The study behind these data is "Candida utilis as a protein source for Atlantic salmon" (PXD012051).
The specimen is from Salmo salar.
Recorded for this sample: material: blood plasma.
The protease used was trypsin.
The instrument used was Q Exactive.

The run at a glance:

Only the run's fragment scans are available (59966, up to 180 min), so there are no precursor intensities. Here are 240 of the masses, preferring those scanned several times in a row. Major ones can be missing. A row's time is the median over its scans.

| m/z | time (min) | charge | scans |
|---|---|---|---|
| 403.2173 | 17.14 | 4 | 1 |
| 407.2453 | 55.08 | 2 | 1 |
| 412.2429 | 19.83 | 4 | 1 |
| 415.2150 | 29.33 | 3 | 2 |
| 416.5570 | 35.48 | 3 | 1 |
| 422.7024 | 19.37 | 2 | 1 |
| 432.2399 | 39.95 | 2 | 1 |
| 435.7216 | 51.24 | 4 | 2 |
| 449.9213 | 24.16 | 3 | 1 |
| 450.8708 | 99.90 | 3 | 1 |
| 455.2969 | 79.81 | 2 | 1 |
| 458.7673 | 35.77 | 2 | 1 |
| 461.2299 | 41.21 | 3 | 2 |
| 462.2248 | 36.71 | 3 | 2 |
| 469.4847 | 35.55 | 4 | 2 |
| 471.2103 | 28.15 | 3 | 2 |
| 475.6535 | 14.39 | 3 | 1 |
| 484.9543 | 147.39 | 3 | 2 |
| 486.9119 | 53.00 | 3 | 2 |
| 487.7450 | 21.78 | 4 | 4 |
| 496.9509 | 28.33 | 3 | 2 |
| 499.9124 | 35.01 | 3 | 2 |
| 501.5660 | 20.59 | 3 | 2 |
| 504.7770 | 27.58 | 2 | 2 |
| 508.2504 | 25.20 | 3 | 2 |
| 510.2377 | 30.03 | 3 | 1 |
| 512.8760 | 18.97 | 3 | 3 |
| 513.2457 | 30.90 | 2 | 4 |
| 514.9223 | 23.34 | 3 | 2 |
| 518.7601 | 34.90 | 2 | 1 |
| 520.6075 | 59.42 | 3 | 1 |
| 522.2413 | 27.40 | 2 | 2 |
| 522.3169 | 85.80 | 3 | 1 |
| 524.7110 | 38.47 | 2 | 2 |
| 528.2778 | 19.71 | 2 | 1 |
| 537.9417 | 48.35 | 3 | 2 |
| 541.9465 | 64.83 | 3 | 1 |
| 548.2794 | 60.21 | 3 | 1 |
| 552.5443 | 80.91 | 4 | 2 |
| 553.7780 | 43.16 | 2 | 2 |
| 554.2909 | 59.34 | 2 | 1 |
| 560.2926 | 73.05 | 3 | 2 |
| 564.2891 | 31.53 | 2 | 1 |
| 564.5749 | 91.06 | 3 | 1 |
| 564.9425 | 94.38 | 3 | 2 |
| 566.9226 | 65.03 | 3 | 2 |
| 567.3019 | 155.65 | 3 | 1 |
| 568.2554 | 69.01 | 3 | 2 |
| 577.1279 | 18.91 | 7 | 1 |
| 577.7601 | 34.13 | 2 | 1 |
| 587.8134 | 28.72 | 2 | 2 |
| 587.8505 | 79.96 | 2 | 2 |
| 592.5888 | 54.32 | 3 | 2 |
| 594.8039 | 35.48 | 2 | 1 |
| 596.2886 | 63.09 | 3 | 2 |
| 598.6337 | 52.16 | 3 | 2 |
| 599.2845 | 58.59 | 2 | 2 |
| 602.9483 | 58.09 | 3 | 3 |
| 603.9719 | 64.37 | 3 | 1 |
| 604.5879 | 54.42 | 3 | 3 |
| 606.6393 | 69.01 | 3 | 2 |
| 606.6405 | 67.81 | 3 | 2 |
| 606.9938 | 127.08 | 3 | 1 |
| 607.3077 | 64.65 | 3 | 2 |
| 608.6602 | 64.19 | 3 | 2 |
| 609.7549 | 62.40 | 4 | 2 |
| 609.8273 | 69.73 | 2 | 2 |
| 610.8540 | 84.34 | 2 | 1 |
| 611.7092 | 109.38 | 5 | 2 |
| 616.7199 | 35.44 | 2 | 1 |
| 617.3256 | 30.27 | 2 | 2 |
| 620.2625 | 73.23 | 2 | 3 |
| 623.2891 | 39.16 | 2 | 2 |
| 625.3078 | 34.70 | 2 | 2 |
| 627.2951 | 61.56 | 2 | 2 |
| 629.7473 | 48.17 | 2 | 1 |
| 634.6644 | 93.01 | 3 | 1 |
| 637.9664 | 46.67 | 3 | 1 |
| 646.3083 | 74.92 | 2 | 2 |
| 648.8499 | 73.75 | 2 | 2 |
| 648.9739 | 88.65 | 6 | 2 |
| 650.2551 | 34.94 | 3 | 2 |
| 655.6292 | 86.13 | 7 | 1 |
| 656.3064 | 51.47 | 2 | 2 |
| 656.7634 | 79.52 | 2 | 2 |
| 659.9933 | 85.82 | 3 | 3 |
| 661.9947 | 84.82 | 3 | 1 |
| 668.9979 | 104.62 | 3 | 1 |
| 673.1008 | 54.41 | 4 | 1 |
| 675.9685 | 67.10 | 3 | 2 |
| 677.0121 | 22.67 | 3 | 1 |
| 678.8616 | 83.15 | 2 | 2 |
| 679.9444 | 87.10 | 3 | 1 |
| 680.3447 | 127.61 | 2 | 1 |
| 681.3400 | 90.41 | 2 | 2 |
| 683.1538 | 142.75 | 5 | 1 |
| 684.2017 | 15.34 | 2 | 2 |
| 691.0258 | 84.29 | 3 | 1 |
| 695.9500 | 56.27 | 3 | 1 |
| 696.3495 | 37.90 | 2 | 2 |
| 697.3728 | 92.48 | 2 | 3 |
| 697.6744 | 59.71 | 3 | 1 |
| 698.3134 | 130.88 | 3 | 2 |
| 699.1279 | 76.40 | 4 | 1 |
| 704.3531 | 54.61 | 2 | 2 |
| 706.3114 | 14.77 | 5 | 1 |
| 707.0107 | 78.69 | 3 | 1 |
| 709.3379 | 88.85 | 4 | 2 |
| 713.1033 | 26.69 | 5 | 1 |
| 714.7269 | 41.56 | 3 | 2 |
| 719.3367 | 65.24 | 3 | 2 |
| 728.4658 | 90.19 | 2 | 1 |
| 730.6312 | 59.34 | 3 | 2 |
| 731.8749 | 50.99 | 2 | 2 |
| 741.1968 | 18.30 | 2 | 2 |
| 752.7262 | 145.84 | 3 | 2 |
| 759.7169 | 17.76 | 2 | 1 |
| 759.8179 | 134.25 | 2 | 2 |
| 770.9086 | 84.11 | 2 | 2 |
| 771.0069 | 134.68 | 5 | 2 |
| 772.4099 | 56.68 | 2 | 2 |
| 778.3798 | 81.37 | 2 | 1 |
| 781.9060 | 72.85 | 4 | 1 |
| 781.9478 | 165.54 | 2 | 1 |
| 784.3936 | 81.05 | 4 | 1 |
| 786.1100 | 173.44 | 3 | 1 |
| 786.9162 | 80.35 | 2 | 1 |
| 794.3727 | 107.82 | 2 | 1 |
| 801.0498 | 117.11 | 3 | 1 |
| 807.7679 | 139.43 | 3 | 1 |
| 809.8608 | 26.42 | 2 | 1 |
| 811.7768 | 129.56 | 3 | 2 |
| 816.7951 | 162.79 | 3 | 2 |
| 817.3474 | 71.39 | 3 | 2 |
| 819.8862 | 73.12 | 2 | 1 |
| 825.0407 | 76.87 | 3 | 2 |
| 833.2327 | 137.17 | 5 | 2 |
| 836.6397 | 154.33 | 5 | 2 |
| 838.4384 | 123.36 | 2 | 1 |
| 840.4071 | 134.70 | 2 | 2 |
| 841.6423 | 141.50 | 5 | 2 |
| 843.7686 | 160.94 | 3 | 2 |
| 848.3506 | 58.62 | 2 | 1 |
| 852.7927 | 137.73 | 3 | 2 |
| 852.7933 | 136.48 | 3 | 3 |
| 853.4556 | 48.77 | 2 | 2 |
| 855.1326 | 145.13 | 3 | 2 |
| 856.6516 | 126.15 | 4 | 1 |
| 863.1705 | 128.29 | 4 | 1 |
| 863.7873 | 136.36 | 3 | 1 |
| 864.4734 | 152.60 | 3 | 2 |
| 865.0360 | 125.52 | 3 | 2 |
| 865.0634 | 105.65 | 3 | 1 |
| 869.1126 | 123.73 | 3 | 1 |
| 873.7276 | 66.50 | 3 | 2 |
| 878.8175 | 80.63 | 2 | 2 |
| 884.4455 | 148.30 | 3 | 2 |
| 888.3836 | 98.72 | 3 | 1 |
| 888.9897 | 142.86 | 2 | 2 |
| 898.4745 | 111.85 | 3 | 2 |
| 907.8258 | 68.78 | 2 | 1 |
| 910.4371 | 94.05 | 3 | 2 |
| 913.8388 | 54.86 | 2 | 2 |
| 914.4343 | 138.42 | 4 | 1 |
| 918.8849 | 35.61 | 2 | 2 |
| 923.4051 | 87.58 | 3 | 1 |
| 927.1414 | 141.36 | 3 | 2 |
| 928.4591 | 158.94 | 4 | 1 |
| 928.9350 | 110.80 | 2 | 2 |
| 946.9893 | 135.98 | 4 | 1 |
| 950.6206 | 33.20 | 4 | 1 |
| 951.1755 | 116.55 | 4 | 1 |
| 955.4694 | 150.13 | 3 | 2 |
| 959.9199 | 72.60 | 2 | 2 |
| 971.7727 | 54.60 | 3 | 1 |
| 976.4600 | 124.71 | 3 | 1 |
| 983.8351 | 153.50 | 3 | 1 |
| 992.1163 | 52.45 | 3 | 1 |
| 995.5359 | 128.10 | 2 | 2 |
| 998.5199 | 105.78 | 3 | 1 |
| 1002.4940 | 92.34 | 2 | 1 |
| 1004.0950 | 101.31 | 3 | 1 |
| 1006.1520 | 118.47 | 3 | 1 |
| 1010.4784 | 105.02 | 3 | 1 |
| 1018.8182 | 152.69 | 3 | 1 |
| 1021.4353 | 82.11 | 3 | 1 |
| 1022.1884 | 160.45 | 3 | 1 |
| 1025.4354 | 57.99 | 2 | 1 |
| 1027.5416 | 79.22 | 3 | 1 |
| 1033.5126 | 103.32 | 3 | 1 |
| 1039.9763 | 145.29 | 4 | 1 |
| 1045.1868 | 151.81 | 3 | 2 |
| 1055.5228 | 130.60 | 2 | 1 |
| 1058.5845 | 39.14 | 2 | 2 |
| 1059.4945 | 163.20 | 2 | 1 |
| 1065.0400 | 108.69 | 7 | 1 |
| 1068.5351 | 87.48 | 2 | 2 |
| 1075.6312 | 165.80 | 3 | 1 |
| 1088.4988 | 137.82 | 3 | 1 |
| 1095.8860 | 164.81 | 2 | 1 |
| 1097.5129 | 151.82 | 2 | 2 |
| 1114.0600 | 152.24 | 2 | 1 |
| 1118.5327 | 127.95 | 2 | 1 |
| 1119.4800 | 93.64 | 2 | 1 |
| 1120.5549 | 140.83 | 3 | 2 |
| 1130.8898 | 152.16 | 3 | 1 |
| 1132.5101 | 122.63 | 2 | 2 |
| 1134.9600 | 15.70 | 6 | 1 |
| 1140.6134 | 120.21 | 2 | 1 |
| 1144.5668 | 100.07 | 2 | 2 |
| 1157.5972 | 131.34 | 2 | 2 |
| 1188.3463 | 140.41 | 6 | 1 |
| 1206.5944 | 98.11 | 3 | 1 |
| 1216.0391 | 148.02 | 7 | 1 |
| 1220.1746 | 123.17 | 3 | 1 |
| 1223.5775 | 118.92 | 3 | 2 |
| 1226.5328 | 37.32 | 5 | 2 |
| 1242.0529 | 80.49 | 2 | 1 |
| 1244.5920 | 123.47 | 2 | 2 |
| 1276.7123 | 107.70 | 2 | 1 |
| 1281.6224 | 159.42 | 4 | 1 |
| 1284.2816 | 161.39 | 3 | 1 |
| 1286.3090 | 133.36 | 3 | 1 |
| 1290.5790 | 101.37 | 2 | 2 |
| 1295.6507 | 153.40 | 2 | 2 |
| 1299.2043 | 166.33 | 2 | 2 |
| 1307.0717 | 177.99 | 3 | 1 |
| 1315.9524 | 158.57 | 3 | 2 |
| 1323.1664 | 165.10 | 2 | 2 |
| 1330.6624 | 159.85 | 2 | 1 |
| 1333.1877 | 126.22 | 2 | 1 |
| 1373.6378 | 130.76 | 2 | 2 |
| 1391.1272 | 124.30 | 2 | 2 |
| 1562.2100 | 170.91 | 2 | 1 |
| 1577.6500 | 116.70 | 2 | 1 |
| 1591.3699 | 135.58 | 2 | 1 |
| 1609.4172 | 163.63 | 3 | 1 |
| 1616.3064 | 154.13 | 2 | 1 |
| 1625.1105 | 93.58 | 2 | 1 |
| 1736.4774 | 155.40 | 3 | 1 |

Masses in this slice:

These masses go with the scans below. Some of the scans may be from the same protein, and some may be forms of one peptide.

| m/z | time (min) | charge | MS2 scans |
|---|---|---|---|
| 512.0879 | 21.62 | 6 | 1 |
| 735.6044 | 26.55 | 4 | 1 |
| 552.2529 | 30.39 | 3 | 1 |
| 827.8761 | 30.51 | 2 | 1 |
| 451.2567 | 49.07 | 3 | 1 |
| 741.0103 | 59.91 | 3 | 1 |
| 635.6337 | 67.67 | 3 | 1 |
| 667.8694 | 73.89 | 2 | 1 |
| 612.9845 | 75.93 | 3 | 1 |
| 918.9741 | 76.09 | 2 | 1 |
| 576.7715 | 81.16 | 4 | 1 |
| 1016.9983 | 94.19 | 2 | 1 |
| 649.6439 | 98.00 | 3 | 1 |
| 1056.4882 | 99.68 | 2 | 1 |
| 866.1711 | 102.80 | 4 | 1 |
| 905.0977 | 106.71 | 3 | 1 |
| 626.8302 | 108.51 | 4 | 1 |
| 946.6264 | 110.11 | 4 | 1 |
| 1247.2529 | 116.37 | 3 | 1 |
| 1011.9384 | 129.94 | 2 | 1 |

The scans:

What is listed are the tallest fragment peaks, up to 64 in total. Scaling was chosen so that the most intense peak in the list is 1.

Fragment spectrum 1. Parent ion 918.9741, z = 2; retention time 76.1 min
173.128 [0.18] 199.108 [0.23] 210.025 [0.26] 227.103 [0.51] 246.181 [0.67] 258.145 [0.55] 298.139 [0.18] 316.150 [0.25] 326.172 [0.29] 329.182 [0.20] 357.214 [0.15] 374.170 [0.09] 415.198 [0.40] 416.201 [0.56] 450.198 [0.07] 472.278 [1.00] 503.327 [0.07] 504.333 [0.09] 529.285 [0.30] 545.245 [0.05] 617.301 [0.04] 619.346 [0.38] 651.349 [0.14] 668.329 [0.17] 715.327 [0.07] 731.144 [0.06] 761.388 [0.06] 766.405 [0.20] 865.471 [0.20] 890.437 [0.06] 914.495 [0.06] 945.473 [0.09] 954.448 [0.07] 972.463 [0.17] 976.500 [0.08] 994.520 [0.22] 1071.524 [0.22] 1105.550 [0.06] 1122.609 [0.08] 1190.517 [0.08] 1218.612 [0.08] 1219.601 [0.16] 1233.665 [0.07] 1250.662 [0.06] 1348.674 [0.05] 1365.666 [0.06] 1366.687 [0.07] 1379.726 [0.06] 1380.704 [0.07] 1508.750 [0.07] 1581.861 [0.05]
Fragment matches:
m/z 246.18: y2 +VK
m/z 472.28: y4 +PE
m/z 619.35: y5 +F
m/z 766.41: y6 +F
m/z 865.47: y7 +V
m/z 994.52: y8 +E
m/z 1122.61: y9 +K
m/z 1250.66: y10 +Q
m/z 1379.73: y11 +E
m/z 1508.75: y12 +E
m/z 258.15: b3 +SGL
m/z 329.18: b4 +A
m/z 715.33: b7 +EEQ
m/z 972.46: b9 +KE
m/z 1071.52: b10 +V
m/z 1218.61: b11 +F
m/z 1365.67: b12 +F
m/z 357.21: y3-H2O
m/z 976.50: y8-H2O
m/z 1233.67: y10-NH3
m/z 954.45: b9-H2O
m/z 199.11: int(PE-CO)
m/z 227.10: int(PE)
m/z 326.17: int(PEV)
m/z 374.17: int(FPE)
Suggested sequence: SGLAEEQKEVFFPEVK
Confidence in the match: 99%
Protein: Fibrinogen alpha chain isoform X1 (fga, A0A1S3SBW9)

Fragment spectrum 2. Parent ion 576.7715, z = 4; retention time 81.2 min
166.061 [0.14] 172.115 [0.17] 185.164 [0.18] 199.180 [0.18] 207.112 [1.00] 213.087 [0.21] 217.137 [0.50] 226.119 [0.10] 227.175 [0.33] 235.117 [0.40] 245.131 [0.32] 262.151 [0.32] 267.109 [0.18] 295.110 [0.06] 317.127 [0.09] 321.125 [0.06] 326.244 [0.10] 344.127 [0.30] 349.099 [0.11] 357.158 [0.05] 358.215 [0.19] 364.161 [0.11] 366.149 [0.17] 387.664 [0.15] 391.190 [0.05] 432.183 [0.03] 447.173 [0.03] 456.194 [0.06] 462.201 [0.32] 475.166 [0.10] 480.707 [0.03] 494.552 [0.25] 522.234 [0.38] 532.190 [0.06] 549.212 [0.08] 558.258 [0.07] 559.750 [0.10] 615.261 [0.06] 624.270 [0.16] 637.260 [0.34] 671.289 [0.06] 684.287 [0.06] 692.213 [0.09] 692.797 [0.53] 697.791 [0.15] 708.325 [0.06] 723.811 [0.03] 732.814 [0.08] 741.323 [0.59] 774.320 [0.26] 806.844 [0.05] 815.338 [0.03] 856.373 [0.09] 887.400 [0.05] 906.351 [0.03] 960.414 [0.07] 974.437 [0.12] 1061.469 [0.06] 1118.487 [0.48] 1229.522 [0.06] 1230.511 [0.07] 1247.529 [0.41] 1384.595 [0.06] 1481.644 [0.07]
Fragment matches:
m/z 262.15: y2 +SR
m/z 391.19: y3 +E
m/z 522.23: y4 +M
m/z 637.26: y5 +D
m/z 774.32: y6 +H
m/z 387.66: y6 2+
m/z 887.40: y7 +L
m/z 974.44: y8 +S
m/z 1061.47: y9 +S
m/z 1118.49: y10 +G
m/z 559.75: y10 2+
m/z 1247.53: y11 +E
m/z 624.27: y11 2+
m/z 1384.60: y12 +H
m/z 692.80: y12 2+
m/z 462.20: y12 3+
m/z 1481.64: y13 +P
m/z 741.32: y13 2+
m/z 494.55: y13 3+
m/z 806.84: y14 2+ +M
m/z 856.37: y15 2+ +V
m/z 366.15: b3 +AYM
m/z 1229.52: y11-H2O
m/z 1230.51: y11-NH3
m/z 615.26: y11-H2O 2+
m/z 684.29: y12-NH3 2+
m/z 732.81: y13-NH3 2+
m/z 207.11: a2
m/z 199.18: int(LL-CO)
m/z 217.14: int(ML-CO)
m/z 227.18: int(LL)
m/z 235.12: int(PH)
m/z 245.13: int(ML)
m/z 267.11: int(HE)
m/z 295.11: int(YM)
m/z 326.24: int(LLV)
m/z 358.22: int(MLL)
m/z 364.16: int(PHE)
Suggested sequence: AYMLLVMPHEGSSLHDMESR at M+1
Confidence in the match: 90%
Protein: Angiotensinogen (ANGT, B5X4A7)

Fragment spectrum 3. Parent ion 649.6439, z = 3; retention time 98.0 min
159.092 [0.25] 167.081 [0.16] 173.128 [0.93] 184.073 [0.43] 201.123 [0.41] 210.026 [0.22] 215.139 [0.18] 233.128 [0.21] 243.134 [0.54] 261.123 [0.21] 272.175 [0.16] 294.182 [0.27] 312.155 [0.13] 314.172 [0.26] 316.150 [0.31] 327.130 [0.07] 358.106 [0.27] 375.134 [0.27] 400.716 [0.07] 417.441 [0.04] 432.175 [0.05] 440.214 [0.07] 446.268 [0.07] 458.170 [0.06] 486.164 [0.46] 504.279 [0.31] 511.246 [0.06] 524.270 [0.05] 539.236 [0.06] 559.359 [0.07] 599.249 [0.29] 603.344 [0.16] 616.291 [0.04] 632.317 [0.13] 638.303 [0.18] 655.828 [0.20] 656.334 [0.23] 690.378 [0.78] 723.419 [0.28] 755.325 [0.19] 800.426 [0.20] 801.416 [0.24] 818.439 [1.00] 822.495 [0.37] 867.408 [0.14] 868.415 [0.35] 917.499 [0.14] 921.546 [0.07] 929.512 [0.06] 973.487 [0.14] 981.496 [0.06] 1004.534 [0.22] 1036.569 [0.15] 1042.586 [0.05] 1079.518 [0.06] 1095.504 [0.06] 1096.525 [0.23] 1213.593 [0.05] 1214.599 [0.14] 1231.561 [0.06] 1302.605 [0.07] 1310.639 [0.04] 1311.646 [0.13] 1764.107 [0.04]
Fragment matches:
m/z 504.28: y4
m/z 603.34: y5 +V
m/z 690.38: y6 +S
m/z 818.44: y7 +Q
m/z 917.50: y8 +V
m/z 1004.53: y9 +S
m/z 358.11: b3 +[-17.0265]-QMD
m/z 486.16: b4 +Q
m/z 599.25: b5 +L
m/z 800.43: y7-H2O
m/z 801.42: y7-NH3
m/z 400.72: y7-H2O 2+
m/z 458.17: a4
m/z 316.15: int(SVE)
m/z 375.13: int(MDQ)
m/z 432.18: int(ESQS)
Suggested sequence: [-17.0265]-QMDQLESQSVQSVETVR
Confidence in the match: 99%
Protein: Fibrinogen alpha chain isoform X1 (fga, A0A1S3SBW9)

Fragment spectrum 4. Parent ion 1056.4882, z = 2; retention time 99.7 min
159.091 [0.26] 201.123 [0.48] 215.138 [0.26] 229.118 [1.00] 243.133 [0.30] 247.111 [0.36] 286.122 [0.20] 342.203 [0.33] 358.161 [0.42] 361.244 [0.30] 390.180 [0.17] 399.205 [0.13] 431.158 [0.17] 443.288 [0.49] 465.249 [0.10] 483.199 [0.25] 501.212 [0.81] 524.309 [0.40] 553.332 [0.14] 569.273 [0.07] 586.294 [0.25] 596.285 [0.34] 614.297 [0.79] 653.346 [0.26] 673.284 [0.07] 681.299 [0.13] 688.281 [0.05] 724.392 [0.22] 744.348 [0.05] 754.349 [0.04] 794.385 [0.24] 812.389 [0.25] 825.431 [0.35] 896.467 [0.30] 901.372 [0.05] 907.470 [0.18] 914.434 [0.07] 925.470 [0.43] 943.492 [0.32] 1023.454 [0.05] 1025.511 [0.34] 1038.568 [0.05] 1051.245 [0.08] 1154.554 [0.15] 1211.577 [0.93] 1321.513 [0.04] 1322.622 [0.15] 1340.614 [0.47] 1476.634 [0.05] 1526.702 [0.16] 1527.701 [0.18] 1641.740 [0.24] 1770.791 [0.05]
Fragment matches:
m/z 361.24: y3 +TLK
m/z 524.31: y4 +Y
m/z 653.35: y5 +E
m/z 724.39: y6 +A
m/z 825.43: y7 +T
m/z 896.47: y8 +A
m/z 1025.51: y9 +E
m/z 1154.55: y10 +E
m/z 1211.58: y11 +G
m/z 1340.61: y12 +E
m/z 1526.70: y13 +W
m/z 1641.74: y14 +D
m/z 1770.79: y15 +E
m/z 229.12: b2 +VE
m/z 342.20: b3 +L
m/z 569.27: y10-NH3 2+
m/z 1322.62: y12-H2O
m/z 754.35: b6-H2O
m/z 201.12: a2
m/z 215.14: int(TL)
m/z 243.13: int(EL)
m/z 358.16: int(LED)
m/z 431.16: int(EDW)
m/z 159.09: immonium W
m/z 1527.70: y13 iso1
Suggested sequence: VELEDWEGEEATAEYTLK
Confidence in the match: 99%
Protein: Fibrinogen alpha chain isoform X1 (fga, A0A1S3SBW9)

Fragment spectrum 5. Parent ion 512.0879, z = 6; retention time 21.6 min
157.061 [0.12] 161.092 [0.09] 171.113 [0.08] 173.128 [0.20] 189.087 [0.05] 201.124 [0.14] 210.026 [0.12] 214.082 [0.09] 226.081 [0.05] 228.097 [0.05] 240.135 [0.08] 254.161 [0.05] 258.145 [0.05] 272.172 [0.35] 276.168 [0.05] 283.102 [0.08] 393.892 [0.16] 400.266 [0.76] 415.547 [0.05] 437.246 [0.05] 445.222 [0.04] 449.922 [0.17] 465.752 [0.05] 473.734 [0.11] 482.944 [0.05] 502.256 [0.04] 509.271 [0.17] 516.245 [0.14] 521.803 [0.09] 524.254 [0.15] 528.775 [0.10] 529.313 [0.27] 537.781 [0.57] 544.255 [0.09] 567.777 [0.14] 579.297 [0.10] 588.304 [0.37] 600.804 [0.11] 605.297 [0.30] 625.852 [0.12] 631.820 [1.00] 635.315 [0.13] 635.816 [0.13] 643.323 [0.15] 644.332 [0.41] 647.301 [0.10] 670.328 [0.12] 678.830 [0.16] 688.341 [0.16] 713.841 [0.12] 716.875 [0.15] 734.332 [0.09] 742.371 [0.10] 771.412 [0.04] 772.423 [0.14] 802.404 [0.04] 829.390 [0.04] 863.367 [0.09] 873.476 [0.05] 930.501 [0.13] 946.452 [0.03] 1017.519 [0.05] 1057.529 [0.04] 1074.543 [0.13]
Fragment matches:
m/z 400.27: y3 +PRK
m/z 529.31: y4 +E
m/z 644.33: y5 +D
m/z 772.42: y6 +K
m/z 873.48: y7 +T
m/z 437.25: y7 2+
m/z 930.50: y8 +G
m/z 465.75: y8 2+
m/z 1017.52: y9 +S
m/z 509.27: y9 2+
m/z 1074.54: y10 +G
m/z 537.78: y10 2+
m/z 588.30: y11 2+ +T
m/z 631.82: y12 2+ +S
m/z 716.88: y14 2+ +GL
m/z 201.12: b2 +VT
m/z 258.15: b3 +G
m/z 643.32: b6 +THF
m/z 771.41: b7 +K
m/z 528.78: b10 2+ +PST
m/z 600.80: b12 2+ +SG
m/z 1057.53: y10-NH3
m/z 579.30: y11-H2O 2+
m/z 240.14: b3-H2O
m/z 635.32: b13-H2O 2+
m/z 635.82: b13-NH3 2+
m/z 678.83: b14-H2O 2+
m/z 173.13: a2
m/z 161.09: int(ST-CO)
m/z 171.11: int(GL)
m/z 189.09: int(ST)
m/z 254.16: int(PR)
m/z 276.17: int(FK)
Suggested sequence: VTGTHFKPSTSGSSSSSGLSTGSGTKDEPRK
Confidence in the match: 99%
Protein: Fibrinogen alpha chain isoform X1 (fga, A0A1S3SBW9)

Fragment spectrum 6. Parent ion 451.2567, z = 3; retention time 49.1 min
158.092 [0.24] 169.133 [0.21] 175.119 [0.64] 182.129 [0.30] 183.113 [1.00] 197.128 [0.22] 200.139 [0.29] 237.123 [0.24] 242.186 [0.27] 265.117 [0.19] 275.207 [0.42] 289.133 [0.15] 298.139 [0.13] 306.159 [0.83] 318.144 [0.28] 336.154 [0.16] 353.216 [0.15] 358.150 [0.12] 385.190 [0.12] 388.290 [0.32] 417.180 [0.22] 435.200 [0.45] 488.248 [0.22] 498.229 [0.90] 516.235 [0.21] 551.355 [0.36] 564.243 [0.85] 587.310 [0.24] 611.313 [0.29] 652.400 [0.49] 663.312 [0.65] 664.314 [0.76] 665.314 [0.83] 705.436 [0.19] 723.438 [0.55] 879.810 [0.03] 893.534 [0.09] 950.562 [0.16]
Fragment matches:
m/z 275.21: y2 +KK
m/z 388.29: y3 +L
m/z 551.36: y4 +Y
m/z 652.40: y5 +T
m/z 723.44: y6 +A
m/z 893.53: y8 +GL
m/z 950.56: y9 +G
m/z 516.24: b6
m/z 353.22: y6-H2O 2+
m/z 298.14: b3-NH3
m/z 498.23: b6-H2O
m/z 611.31: b7-H2O
m/z 200.14: a2
m/z 318.14: int(ATY-H2O)
m/z 336.15: int(ATY)
Suggested sequence: QVSSGGLATYLKK
Confidence in the match: 99%
Protein: Complement C1q subcomponent subunit C (c1qc, A0ABM3CI90)

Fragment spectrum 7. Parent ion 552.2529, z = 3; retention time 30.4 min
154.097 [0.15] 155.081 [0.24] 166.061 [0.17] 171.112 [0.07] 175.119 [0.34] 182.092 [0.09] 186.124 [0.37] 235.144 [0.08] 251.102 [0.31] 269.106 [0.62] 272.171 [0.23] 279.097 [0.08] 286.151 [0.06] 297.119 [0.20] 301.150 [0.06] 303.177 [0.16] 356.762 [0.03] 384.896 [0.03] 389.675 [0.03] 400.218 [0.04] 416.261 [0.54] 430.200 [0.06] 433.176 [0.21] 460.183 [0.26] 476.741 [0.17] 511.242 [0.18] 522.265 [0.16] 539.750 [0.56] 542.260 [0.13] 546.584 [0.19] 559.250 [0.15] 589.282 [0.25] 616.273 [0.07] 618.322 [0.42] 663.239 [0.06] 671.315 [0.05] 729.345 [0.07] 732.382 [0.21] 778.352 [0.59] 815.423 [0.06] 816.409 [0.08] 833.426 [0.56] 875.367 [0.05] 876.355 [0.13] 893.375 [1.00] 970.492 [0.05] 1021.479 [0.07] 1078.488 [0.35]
Fragment matches:
m/z 175.12: y1 +R
m/z 303.18: y2 +Q
m/z 416.26: y3 +I
m/z 618.32: y5 +SD
m/z 778.35: y6 +C[+57.0215]
m/z 389.68: y6 2+
m/z 893.38: y7 +D
m/z 1021.48: y8 +K
m/z 511.24: y8 2+
m/z 1078.49: y9 +G
m/z 539.75: y9 2+
m/z 589.28: y10 2+ +V
m/z 286.15: y2-NH3
m/z 301.15: y5-NH3 2+
m/z 875.37: y7-H2O
m/z 876.36: y7-NH3
m/z 182.09: b2-H2O
m/z 297.12: b3-H2O
m/z 460.18: b4-H2O
m/z 559.25: b5-H2O
m/z 616.27: b6-H2O
m/z 430.20: b8-H2O 2+
m/z 546.58: p-NH3 3+
m/z 186.12: int(GK)
m/z 251.10: int(DY-CO)
m/z 279.10: int(DY)
m/z 400.22: int(VGKD)
Suggested sequence: QADYVGKDC[+57.0215]SDIQR
Confidence in the match: 99%
Protein: Fibrinogen alpha chain isoform X1 (fga, A0A1S3SBW9)

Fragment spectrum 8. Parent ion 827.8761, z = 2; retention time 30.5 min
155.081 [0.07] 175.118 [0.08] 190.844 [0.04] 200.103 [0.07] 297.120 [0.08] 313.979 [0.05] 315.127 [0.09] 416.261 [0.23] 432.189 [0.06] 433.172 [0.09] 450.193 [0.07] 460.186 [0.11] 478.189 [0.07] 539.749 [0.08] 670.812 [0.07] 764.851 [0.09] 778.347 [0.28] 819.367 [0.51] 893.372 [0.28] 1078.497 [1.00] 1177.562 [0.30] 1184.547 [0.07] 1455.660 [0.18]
Same neutral mass as scan 7, in a different charge state and at about the same time. The peaks in common include that scan's y1, y3, y6, y7, y9 and y9 2+.
Fragment matches:
m/z 175.12: y1 +R
m/z 416.26: y3 +IQ
m/z 778.35: y6 +C[+57.0215]SD
m/z 893.37: y7 +D
m/z 1078.50: y9 +GK
m/z 539.75: y9 2+
m/z 1177.56: y10 +V
m/z 670.81: y11 2+ +Y
m/z 1455.66: y12 +D
m/z 200.10: b2 +QA
m/z 315.13: b3 +D
m/z 478.19: b4 +Y
m/z 297.12: b3-H2O
m/z 460.19: b4-H2O
m/z 450.19: a4
m/z 819.37: p-NH3 2+
Suggested sequence: QADYVGKDC[+57.0215]SDIQR
Confidence in the match: 99%
Protein: Fibrinogen alpha chain isoform X1 (fga, A0A1S3SBW9)

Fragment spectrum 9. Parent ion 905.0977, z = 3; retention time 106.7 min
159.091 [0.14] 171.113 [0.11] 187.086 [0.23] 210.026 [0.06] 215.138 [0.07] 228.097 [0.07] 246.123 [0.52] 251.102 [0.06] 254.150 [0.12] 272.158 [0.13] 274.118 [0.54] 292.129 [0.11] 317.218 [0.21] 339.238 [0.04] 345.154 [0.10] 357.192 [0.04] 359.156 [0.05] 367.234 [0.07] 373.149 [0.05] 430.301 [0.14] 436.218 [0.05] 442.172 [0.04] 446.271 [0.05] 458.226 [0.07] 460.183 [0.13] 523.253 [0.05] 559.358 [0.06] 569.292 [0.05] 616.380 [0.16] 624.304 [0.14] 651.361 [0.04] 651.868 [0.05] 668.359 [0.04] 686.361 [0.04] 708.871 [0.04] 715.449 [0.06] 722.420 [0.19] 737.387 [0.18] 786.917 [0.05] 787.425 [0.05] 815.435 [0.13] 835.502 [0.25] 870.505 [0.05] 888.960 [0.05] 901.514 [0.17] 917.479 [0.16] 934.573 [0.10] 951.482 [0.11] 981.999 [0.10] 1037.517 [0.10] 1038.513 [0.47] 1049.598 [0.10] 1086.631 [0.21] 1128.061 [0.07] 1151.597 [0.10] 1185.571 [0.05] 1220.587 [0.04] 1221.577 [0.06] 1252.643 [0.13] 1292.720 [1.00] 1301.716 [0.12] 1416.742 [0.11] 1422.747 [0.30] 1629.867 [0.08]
Fragment matches:
m/z 317.22: y3 +GLK
m/z 430.30: y4 +L
m/z 616.38: y5 +W
m/z 715.45: y6 +V
m/z 901.51: y8 +GE
m/z 1086.63: y10 +GK
m/z 1301.72: y12 +SQ
m/z 651.36: y12 2+
m/z 1416.74: y13 +D
m/z 708.87: y13 2+
m/z 786.92: y15 2+ +GV
m/z 1629.87: y16 +G
m/z 815.44: y16 2+
m/z 888.96: y17 2+ +F
m/z 917.48: y18 2+ +G
m/z 982.00: y19 2+ +E
m/z 1220.59: y23 2+
m/z 274.12: b2 +SW
m/z 345.15: b3 +A
m/z 460.18: b4 +D
m/z 1037.52: y20-NH3 2+
m/z 442.17: b4-H2O
m/z 246.12: a2
m/z 171.11: int(LG)
m/z 292.13: int(YQ)
m/z 357.19: int(WLG)
m/z 359.16: int(GVDS)
m/z 373.15: int(WAD)
m/z 159.09: immonium W
m/z 651.87: y12 2+ iso1
m/z 787.43: y15 2+ iso1
Suggested sequence: SWADYQEGFGGVDSQGKGEVWLGLK
Confidence in the match: 99%
Protein: Fibrinogen alpha chain isoform X1 (fga, A0A1S3SBW9)

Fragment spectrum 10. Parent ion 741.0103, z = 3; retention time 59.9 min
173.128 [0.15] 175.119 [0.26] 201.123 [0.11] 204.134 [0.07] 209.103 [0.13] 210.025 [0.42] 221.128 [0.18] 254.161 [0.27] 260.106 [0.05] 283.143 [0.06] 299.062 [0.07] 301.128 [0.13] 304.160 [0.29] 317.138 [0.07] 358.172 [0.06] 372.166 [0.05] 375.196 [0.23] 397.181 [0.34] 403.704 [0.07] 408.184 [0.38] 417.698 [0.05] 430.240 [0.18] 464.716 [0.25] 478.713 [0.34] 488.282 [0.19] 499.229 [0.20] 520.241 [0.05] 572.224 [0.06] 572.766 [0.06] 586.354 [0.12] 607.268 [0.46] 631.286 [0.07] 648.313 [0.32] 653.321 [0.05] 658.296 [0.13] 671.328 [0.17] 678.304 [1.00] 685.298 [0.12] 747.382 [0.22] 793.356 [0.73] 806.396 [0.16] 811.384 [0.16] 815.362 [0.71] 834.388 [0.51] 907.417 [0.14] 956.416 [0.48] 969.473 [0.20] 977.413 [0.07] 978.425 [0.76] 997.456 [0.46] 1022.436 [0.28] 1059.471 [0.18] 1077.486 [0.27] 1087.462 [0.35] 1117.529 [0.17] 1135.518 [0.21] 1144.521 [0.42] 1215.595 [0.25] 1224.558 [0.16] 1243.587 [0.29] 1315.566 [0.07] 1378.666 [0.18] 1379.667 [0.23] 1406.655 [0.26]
Fragment matches:
m/z 175.12: y1 +R
m/z 304.16: y2 +E
m/z 520.24: y4 +SE
m/z 607.27: y5 +S
m/z 678.30: y6 +A
m/z 815.36: y7 +H
m/z 408.18: y7 2+
m/z 978.43: y8 +Y
m/z 1077.49: y9 +V
m/z 1224.56: y10 +F
m/z 317.14: b2 +C[+57.0215]R
m/z 671.33: b6
m/z 834.39: b7 +Y
m/z 417.70: b7 2+
m/z 997.46: b8 +Y
m/z 499.23: b8 2+
m/z 1144.52: b9 +F
m/z 572.77: b9 2+
m/z 1243.59: b10 +V
m/z 1406.66: b11 +Y
m/z 1059.47: y9-H2O
m/z 653.32: b6-H2O
m/z 806.40: a7
m/z 1215.60: a10
m/z 1378.67: a11
m/z 209.10: int(HA)
m/z 301.13: int(YH)
m/z 372.17: int(YHA)
m/z 1379.67: a11 iso1
Suggested sequence: C[+57.0215]RVPGTYYFVYHASSEER
Confidence in the match: 99%
Protein: Complement C1q subcomponent subunit C (c1qc, A0ABM3CI90)

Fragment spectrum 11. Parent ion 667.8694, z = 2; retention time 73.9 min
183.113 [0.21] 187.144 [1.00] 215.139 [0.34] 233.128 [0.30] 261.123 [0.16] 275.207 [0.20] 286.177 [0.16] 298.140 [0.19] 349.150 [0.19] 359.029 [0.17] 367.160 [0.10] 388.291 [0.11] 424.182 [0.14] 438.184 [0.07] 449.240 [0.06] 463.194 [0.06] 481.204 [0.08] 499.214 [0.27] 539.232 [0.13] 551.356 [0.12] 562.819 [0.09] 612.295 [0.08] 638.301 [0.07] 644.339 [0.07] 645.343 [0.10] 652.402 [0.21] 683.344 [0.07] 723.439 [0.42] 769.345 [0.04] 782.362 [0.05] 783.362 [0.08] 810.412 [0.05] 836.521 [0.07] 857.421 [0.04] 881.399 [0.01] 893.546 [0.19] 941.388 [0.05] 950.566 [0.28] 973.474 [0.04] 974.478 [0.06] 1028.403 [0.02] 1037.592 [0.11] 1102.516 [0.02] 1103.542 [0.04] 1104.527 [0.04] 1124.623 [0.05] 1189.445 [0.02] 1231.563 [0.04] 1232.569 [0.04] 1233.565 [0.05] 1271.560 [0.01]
Compared with scan 6, this peptide measures about 17.02 Da lighter. The peaks in common include scan 6's y2, y3, y4, y5, y6, y8 and y9. Moved by the same mass: scan 6's b6 to 499.21.
Fragment matches:
m/z 275.21: y2 +KK
m/z 388.29: y3 +L
m/z 551.36: y4 +Y
m/z 652.40: y5 +T
m/z 723.44: y6 +A
m/z 836.52: y7 +L
m/z 893.55: y8 +G
m/z 950.57: y9 +G
m/z 1037.59: y10 +S
m/z 1124.62: y11 +S
m/z 562.82: y11 2+
m/z 298.14: b3 +[-17.0265]-QVS
m/z 499.21: b6 +SGG
m/z 612.30: b7 +L
m/z 367.16: b4-H2O
m/z 424.18: b5-H2O
m/z 481.20: b6-H2O
m/z 183.11: a2
m/z 286.18: int(LAT)
m/z 449.24: int(LATY)
Suggested sequence: [-17.0265]-QVSSGGLATYLKK
Confidence in the match: 99%
Protein: Complement C1q subcomponent subunit C (c1qc, A0ABM3CI90)

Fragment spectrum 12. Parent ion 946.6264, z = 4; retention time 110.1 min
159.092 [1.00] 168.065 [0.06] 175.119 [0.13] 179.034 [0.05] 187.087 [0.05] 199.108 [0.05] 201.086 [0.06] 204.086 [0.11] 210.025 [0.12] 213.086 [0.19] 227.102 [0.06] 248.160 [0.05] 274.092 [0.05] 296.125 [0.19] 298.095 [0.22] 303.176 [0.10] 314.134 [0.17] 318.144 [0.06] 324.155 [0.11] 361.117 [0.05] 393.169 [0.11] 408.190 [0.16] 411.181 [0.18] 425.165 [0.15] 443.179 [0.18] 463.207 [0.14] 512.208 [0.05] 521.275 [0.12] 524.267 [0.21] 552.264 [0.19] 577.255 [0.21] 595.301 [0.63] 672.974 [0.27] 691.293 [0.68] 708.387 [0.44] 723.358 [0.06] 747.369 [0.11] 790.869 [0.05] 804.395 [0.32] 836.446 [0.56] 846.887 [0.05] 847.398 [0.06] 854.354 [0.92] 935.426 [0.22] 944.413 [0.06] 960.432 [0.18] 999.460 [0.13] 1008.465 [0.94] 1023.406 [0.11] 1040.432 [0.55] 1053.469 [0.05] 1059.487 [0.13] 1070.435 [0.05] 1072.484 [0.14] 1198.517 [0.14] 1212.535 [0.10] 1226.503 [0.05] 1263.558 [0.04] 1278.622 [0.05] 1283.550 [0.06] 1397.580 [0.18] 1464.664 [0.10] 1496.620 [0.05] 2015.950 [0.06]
Fragment matches:
m/z 175.12: y1 +R
m/z 303.18: y2 +Q
m/z 463.21: y3 +C[+57.0215]
m/z 577.26: y4 +N
m/z 691.29: y5 +N
m/z 854.35: y6 +Y
m/z 1040.43: y7 +W
m/z 1226.50: y8 +W
m/z 1283.55: y9 +G
m/z 1397.58: y11 +GG
m/z 1070.44: b9
m/z 1198.52: b10 +Q
m/z 1023.41: y7-NH3
m/z 512.21: y7-NH3 2+
m/z 318.14: b3-H2O
m/z 361.12: int(C[+57.0215]AE)
m/z 159.09: immonium W
Suggested sequence: FSTFDKDNDQWEESC[+57.0215]AEMYGGGWWYNNC[+57.0215]QR at M+3
Confidence in the match: 90%
Protein: Fibrinogen alpha chain isoform X1 (fga, A0A1S3SBW9)

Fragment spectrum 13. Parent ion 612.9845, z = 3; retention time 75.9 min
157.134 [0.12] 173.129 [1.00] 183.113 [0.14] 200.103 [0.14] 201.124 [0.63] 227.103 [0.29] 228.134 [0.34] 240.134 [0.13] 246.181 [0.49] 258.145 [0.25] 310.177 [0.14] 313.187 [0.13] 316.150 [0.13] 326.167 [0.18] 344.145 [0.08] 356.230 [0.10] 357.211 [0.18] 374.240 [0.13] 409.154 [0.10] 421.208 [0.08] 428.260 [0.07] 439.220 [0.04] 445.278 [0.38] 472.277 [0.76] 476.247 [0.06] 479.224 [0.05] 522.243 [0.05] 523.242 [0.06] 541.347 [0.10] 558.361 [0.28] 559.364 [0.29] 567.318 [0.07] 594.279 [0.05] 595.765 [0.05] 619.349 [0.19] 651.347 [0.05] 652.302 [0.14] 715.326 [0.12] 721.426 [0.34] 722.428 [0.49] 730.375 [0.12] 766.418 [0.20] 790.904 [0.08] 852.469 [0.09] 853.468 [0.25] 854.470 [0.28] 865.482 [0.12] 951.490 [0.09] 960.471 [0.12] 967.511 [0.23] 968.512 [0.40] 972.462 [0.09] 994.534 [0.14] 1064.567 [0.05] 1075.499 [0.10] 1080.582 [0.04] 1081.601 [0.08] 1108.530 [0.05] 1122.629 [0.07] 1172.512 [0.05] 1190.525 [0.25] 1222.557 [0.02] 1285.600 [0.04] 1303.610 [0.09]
Same neutral mass as scan 1, in a different charge state and at about the same time. The peaks in common include scan 1's b9, y2, y4, y5, y6, y7, y8 and y9.
Fragment matches:
m/z 246.18: y2 +VK
m/z 472.28: y4 +PE
m/z 619.35: y5 +F
m/z 310.18: y5 2+
m/z 766.42: y6 +F
m/z 865.48: y7 +V
m/z 994.53: y8 +E
m/z 1122.63: y9 +K
m/z 258.15: b3 +SGL
m/z 715.33: b7
m/z 972.46: b9 +KE
m/z 357.21: y3-H2O
m/z 240.13: b3-H2O
Suggested sequence: SGLAEEQKEVFFPEVK
Confidence in the match: 99%
Protein: Fibrinogen alpha chain isoform X1 (fga, A0A1S3SBW9)

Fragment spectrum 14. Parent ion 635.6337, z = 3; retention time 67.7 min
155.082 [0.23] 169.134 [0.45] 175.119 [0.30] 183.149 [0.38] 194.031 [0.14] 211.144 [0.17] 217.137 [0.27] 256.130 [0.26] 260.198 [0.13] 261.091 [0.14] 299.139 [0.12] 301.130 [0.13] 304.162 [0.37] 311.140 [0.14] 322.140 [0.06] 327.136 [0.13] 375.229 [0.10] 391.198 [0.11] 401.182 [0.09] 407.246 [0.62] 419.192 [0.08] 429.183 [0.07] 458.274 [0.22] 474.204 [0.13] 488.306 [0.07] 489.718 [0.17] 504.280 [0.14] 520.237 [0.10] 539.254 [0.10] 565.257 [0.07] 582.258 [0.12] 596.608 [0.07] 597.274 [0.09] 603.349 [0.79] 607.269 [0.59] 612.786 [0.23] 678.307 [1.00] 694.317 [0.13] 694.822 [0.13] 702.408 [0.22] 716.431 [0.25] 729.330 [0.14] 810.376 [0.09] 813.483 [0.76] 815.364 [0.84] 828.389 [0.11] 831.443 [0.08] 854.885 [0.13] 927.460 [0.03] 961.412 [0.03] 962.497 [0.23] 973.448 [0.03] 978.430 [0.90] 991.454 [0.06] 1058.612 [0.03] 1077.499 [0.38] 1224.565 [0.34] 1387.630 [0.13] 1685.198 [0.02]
Compared with scan 10, the neutral mass is about 316.13 Da lighter. The peaks in common include scan 10's y2, y4, y5, y6, y7, y8, y9 and y10. Moved by the same mass: scan 10's b9 to 828.39 (b7 here), b10 to 927.46 (b8 here).
Fragment matches:
m/z 175.12: y1 +R
m/z 304.16: y2 +E
m/z 520.24: y4 +SE
m/z 607.27: y5 +S
m/z 678.31: y6 +A
m/z 815.36: y7 +H
m/z 978.43: y8 +Y
m/z 489.72: y8 2+
m/z 1077.50: y9 +V
m/z 539.25: y9 2+
m/z 1224.57: y10 +F
m/z 612.79: y10 2+
m/z 1387.63: y11 +Y
m/z 694.32: y11 2+
m/z 854.89: y14 2+ +GTY
m/z 828.39: b7
m/z 927.46: b8 +V
m/z 810.38: b7-H2O
m/z 169.13: a2
m/z 155.08: int(PG)
m/z 256.13: int(PGT)
m/z 299.14: int(YY-CO)
m/z 301.13: int(YH)
m/z 311.14: int(YF)
m/z 322.14: int(GTY)
m/z 327.14: int(YY)
m/z 419.19: int(PGTY)
m/z 474.20: int(YYF)
m/z 582.26: int(PGTYY)
m/z 729.33: int(PGTYYF)
m/z 694.82: y11 2+ iso1
Suggested sequence: VPGTYYFVYHASSEER
Confidence in the match: 99%
Protein: Complement C1q subcomponent subunit C (c1qc, A0ABM3CI90)

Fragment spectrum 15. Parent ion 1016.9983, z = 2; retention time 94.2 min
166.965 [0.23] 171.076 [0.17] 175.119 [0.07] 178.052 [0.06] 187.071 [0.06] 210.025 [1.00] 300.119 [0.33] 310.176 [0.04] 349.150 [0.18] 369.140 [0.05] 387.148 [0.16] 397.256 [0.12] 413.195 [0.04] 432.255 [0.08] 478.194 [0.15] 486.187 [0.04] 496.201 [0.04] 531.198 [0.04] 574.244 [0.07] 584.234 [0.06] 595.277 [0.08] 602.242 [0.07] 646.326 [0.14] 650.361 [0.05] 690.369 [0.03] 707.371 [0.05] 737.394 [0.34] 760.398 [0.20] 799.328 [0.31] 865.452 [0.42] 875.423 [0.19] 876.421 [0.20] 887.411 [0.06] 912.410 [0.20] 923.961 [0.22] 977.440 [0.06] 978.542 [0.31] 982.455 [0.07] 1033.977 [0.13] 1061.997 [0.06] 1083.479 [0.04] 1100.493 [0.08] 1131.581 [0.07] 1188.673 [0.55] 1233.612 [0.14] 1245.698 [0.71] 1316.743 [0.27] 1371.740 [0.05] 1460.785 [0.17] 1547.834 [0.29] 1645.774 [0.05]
Fragment matches:
m/z 175.12: y1 +R
m/z 432.26: y4 +SVA
m/z 650.36: y6 +AF
m/z 737.39: y7 +S
m/z 865.45: y8 +Q
m/z 978.54: y9 +L
m/z 1188.67: y11 +PL
m/z 1245.70: y12 +G
m/z 1316.74: y13 +A
m/z 1460.79: y15 +GS
m/z 1547.83: y16 +S
m/z 923.96: y19 2+ +P[+15.9949]GE
m/z 187.07: b2 +GE
m/z 300.12: b3 +P[+15.9949]
m/z 486.19: b5 +GE
m/z 171.08: int(P[+15.9949]G)
m/z 387.15: int(P[+15.9949]GES)
Suggested sequence: GEP[+15.9949]GESGSAGPLLQSAFSVAR
Confidence in the match: 90%
Protein: Complement C1q subcomponent subunit C (c1qc, A0ABM3CI90)

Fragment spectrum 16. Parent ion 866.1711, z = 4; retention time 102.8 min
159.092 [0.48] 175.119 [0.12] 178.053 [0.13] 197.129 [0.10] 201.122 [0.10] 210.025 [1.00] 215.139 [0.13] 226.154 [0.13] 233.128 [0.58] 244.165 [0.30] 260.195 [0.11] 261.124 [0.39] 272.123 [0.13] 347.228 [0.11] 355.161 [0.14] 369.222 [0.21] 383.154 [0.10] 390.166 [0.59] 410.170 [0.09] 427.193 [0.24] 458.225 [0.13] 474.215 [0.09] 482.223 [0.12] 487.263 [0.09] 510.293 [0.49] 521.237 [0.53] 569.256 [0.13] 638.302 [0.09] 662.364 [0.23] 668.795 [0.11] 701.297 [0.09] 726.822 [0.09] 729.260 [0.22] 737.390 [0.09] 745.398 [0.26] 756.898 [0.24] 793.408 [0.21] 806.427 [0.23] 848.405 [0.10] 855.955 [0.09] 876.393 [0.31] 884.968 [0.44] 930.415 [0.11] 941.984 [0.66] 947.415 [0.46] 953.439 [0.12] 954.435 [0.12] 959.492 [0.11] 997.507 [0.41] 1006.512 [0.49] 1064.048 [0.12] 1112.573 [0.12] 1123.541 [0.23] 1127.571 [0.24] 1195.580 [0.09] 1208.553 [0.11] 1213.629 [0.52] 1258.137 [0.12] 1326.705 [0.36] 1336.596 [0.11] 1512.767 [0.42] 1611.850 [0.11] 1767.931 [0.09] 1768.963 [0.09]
Fragment matches:
m/z 260.20: y2 +LK
m/z 347.23: y3 +S
m/z 510.29: y4 +Y
m/z 793.41: y7 +PAD
m/z 1112.57: y9 +YR
m/z 1213.63: y10 +T
m/z 1326.71: y11 +L
m/z 1512.77: y12 +W
m/z 756.90: y12 2+
m/z 1611.85: y13 +V
m/z 806.43: y13 2+
m/z 855.96: y14 2+ +V
m/z 1767.93: y15 +G
m/z 941.98: y16 2+ +N[+0.9840]
m/z 1006.51: y17 2+ +E
m/z 1127.57: y19 2+ +EI
m/z 521.24: b5
m/z 261.12: b5 2+
m/z 876.39: b9
m/z 947.42: b10 +A
m/z 474.22: b10 2+
m/z 1336.60: b13 +PYE
m/z 668.80: b13 2+
m/z 997.51: y17-H2O 2+
m/z 197.13: int(LT-H2O)
m/z 201.12: int(SL)
m/z 215.14: int(LT)
m/z 272.12: int(N[+0.9840]GV)
m/z 390.17: int(PYE)
m/z 427.19: int(PGSNA)
m/z 159.09: immonium W
Suggested sequence: GGKYDPGSNAPYEIEN[+0.9840]GVVWLTYRPADYSLK at M+1
Confidence in the match: 90%
Protein: Fibrinogen alpha chain isoform X1 (fga, A0A1S3SBW9)

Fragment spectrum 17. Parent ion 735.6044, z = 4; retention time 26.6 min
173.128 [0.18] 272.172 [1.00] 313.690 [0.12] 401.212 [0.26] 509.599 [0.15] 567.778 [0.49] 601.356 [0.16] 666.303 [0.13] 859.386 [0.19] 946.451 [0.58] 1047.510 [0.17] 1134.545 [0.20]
Relative to scan 5, this peptide measures about 128.10 Da lighter. Moved by the same mass, divided by the ion's charge: that scan's y3 to 272.17 (y2 here), y4 to 401.21 (y3 here), y10 to 946.45 (y9 here), y12 2+ to 567.78 (y11 2+ here).
Fragment matches:
m/z 272.17: y2 +PR
m/z 401.21: y3 +E
m/z 946.45: y9
m/z 1047.51: y10 +T
m/z 1134.55: y11 +S
m/z 567.78: y11 2+
m/z 173.13: a2
Suggested sequence: VTGTHFKPSTSGSSSSSGLSTGSGTKDEPR
Confidence in the match: 60%
Not ruled out: other, 40%
Protein: Fibrinogen alpha chain isoform X1 (fga, A0A1S3SBW9), if the peptide is right

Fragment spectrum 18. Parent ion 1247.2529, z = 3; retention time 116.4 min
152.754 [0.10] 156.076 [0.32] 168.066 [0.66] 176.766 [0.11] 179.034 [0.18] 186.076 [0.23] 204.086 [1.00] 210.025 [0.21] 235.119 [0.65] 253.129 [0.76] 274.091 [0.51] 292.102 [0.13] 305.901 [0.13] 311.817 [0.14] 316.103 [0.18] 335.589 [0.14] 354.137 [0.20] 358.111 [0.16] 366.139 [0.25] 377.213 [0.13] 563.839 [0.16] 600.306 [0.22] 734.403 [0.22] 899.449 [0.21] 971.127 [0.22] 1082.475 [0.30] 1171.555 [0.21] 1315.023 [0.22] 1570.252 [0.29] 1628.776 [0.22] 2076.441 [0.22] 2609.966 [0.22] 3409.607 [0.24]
Fragment matches:
m/z 156.08: y1 +H
m/z 253.13: y2 +P
m/z 1628.78: y15
m/z 1570.25: y28 2+
m/z 600.31: b5
m/z 899.45: b7 +WL
m/z 235.12: y2-H2O
Suggested sequence: KDQEVWLETNDYN[+0.9840]GMTGKPEGNSLFSGFLLNPH at M+1
Confidence in the match: 30%
Not ruled out: KDQEVWLETNDYNGMTGKPEGNSLFSGFLLN[+0.9840]PH at M+1, 15%; KDQEVWLETN[+0.9840]DYNGMTGKPEGNSLFSGFLLNPH at M+1, 5%; KDQEVWLETNDYNGMTGKPEGN[+0.9840]SLFSGFLLNPH at M+1, 5%; other, 45%
Protein: Complement C1q subcomponent subunit C (c1qc, A0ABM3CI90), if the peptide is right

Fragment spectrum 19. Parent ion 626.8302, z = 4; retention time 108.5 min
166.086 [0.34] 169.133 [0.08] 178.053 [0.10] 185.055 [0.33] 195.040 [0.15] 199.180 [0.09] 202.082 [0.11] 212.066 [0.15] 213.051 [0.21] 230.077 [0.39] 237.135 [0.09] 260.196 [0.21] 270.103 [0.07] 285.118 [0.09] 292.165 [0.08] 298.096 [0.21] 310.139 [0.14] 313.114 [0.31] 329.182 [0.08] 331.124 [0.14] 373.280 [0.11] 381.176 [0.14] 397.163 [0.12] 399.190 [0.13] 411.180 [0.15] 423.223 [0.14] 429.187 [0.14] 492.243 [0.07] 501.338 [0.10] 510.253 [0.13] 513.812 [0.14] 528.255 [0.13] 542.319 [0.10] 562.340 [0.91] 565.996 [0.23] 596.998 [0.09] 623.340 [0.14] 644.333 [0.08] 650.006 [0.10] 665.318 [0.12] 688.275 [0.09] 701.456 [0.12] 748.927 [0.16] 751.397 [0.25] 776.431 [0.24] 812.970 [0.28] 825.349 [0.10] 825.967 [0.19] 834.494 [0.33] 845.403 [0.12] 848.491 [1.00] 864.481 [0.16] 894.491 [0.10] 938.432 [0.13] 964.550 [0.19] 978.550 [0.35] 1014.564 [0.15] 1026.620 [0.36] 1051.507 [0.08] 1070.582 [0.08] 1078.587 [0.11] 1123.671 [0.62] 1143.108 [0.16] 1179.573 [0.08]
Fragment matches:
m/z 260.20: y2 +LK
m/z 373.28: y3 +L
m/z 501.34: y4 +Q
m/z 701.46: y6 +SI
m/z 1026.62: y9 +PDI
m/z 513.81: y9 2+
m/z 1123.67: y10 +P
m/z 562.34: y10 2+
m/z 776.43: y14 2+
m/z 825.97: y15 2+ +V
m/z 894.49: y16 2+ +H
m/z 650.01: y17 3+ +C[+57.0215]
m/z 230.08: b2 +DN
m/z 331.12: b3 +T
m/z 1078.59: y19-H2O 2+
m/z 212.07: b2-H2O
m/z 213.05: b2-NH3
m/z 313.11: b3-H2O
m/z 202.08: a2
m/z 310.14: int(PPD)
m/z 329.18: int(NTL)
m/z 397.16: int(C[+57.0215]HV)
m/z 411.18: int(IC[+57.0215]H)
m/z 423.22: int(PPDI)
m/z 429.19: int(SGFH)
m/z 510.25: int(PPDIS)
m/z 623.34: int(PPDISI)
Suggested sequence: DNTLIC[+57.0215]HVSGFHPPDISIQLLK
Confidence in the match: 99%
Protein: a variant or close relative of Beta-2-microglobulin (B2m, Q9DD37)

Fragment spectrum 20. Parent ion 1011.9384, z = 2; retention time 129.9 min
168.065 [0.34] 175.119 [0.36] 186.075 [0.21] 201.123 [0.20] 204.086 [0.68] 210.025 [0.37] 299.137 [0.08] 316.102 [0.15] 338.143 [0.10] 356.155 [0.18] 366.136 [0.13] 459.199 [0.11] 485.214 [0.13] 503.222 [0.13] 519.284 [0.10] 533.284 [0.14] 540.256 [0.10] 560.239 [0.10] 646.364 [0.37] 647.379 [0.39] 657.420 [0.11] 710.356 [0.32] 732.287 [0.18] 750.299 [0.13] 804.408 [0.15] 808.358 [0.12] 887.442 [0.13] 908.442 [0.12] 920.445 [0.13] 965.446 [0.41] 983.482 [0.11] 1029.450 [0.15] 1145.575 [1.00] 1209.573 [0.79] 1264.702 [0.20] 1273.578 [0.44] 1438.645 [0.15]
Fragment matches:
m/z 175.12: y1 +R
m/z 540.26: y4 +AFM[+15.9949]
m/z 710.36: y6 +LG
m/z 1029.45: y9 +GM[+15.9949]D
m/z 1273.58: y11 +PF
m/z 750.30: b9
m/z 533.28: y5-CH4SO
m/z 646.36: y6-CH4SO
m/z 808.36: y7-NH3
m/z 965.45: y9-CH4SO
m/z 1209.57: y11-CH4SO
m/z 1438.65: y14-CH4SO
m/z 299.14: b4-H2O
m/z 356.16: b5-H2O
m/z 503.22: b6-H2O
m/z 560.24: b7-H2O
m/z 732.29: b9-H2O
Suggested sequence: TGGTGFGGDPFGM[+15.9949]DLGAFM[+15.9949]R
Confidence in the match: 90%
Protein: Fibrinogen alpha chain isoform X1 (fga, A0A1S3SBW9)

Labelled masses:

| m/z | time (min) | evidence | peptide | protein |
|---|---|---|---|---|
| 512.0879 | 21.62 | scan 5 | VTGTHFKPSTSGSSSSSGLSTGSGTKDEPRK | fga |
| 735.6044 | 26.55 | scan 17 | VTGTHFKPSTSGSSSSSGLSTGSGTKDEPR (uncertain) | fga, if the peptide is right |
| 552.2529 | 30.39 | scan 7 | QADYVGKDC[+57.0215]SDIQR | fga |
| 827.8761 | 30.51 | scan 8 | QADYVGKDC[+57.0215]SDIQR | fga |
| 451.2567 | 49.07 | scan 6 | QVSSGGLATYLKK | c1qc |
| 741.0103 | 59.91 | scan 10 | C[+57.0215]RVPGTYYFVYHASSEER | c1qc |
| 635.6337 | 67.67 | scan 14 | VPGTYYFVYHASSEER | c1qc |
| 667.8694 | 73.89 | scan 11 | [-17.0265]-QVSSGGLATYLKK | c1qc |
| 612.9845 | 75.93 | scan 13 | SGLAEEQKEVFFPEVK | fga |
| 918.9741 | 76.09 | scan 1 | SGLAEEQKEVFFPEVK | fga |
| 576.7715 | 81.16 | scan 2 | AYMLLVMPHEGSSLHDMESR at M+1 | ANGT |
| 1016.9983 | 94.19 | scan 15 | GEP[+15.9949]GESGSAGPLLQSAFSVAR | c1qc |
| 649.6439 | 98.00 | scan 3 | [-17.0265]-QMDQLESQSVQSVETVR | fga |
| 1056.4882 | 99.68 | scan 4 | VELEDWEGEEATAEYTLK | fga |
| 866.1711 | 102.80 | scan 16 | GGKYDPGSNAPYEIEN[+0.9840]GVVWLTYRPADYSLK at M+1 | fga |
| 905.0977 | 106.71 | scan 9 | SWADYQEGFGGVDSQGKGEVWLGLK | fga |
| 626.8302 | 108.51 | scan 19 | DNTLIC[+57.0215]HVSGFHPPDISIQLLK | a variant or close relative of B2m |
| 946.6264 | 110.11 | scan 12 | FSTFDKDNDQWEESC[+57.0215]AEMYGGGWWYNNC[+57.0215]QR at M+3 | fga |
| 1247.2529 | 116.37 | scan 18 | KDQEVWLETNDYN[+0.9840]GMTGKPEGNSLFSGFLLNPH at M+1 (only a guess) | c1qc, if the peptide is right |
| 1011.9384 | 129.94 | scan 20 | TGGTGFGGDPFGM[+15.9949]DLGAFM[+15.9949]R | fga |

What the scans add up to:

- Scans 1, 3, 4, 5, 7, 8, 9, 12, 13, 16 and 20: 9 peptides of Fibrinogen alpha chain isoform X1 (fga, A0A1S3SBW9). These scans cover residues 200-216, 237-252, 274-304, 442-461, 485-498, 555-579, 593-610, 659-688 and 698-728 of its 740 residues. Scan 17 may belong here too.
- Scans 6, 10, 11, 14 and 15: 4 peptides of Complement C1q subcomponent subunit C (c1qc, A0ABM3CI90). These scans cover residues 101-121, 155-172 and 198-210 of its 242 residues. Scan 18 may belong here too.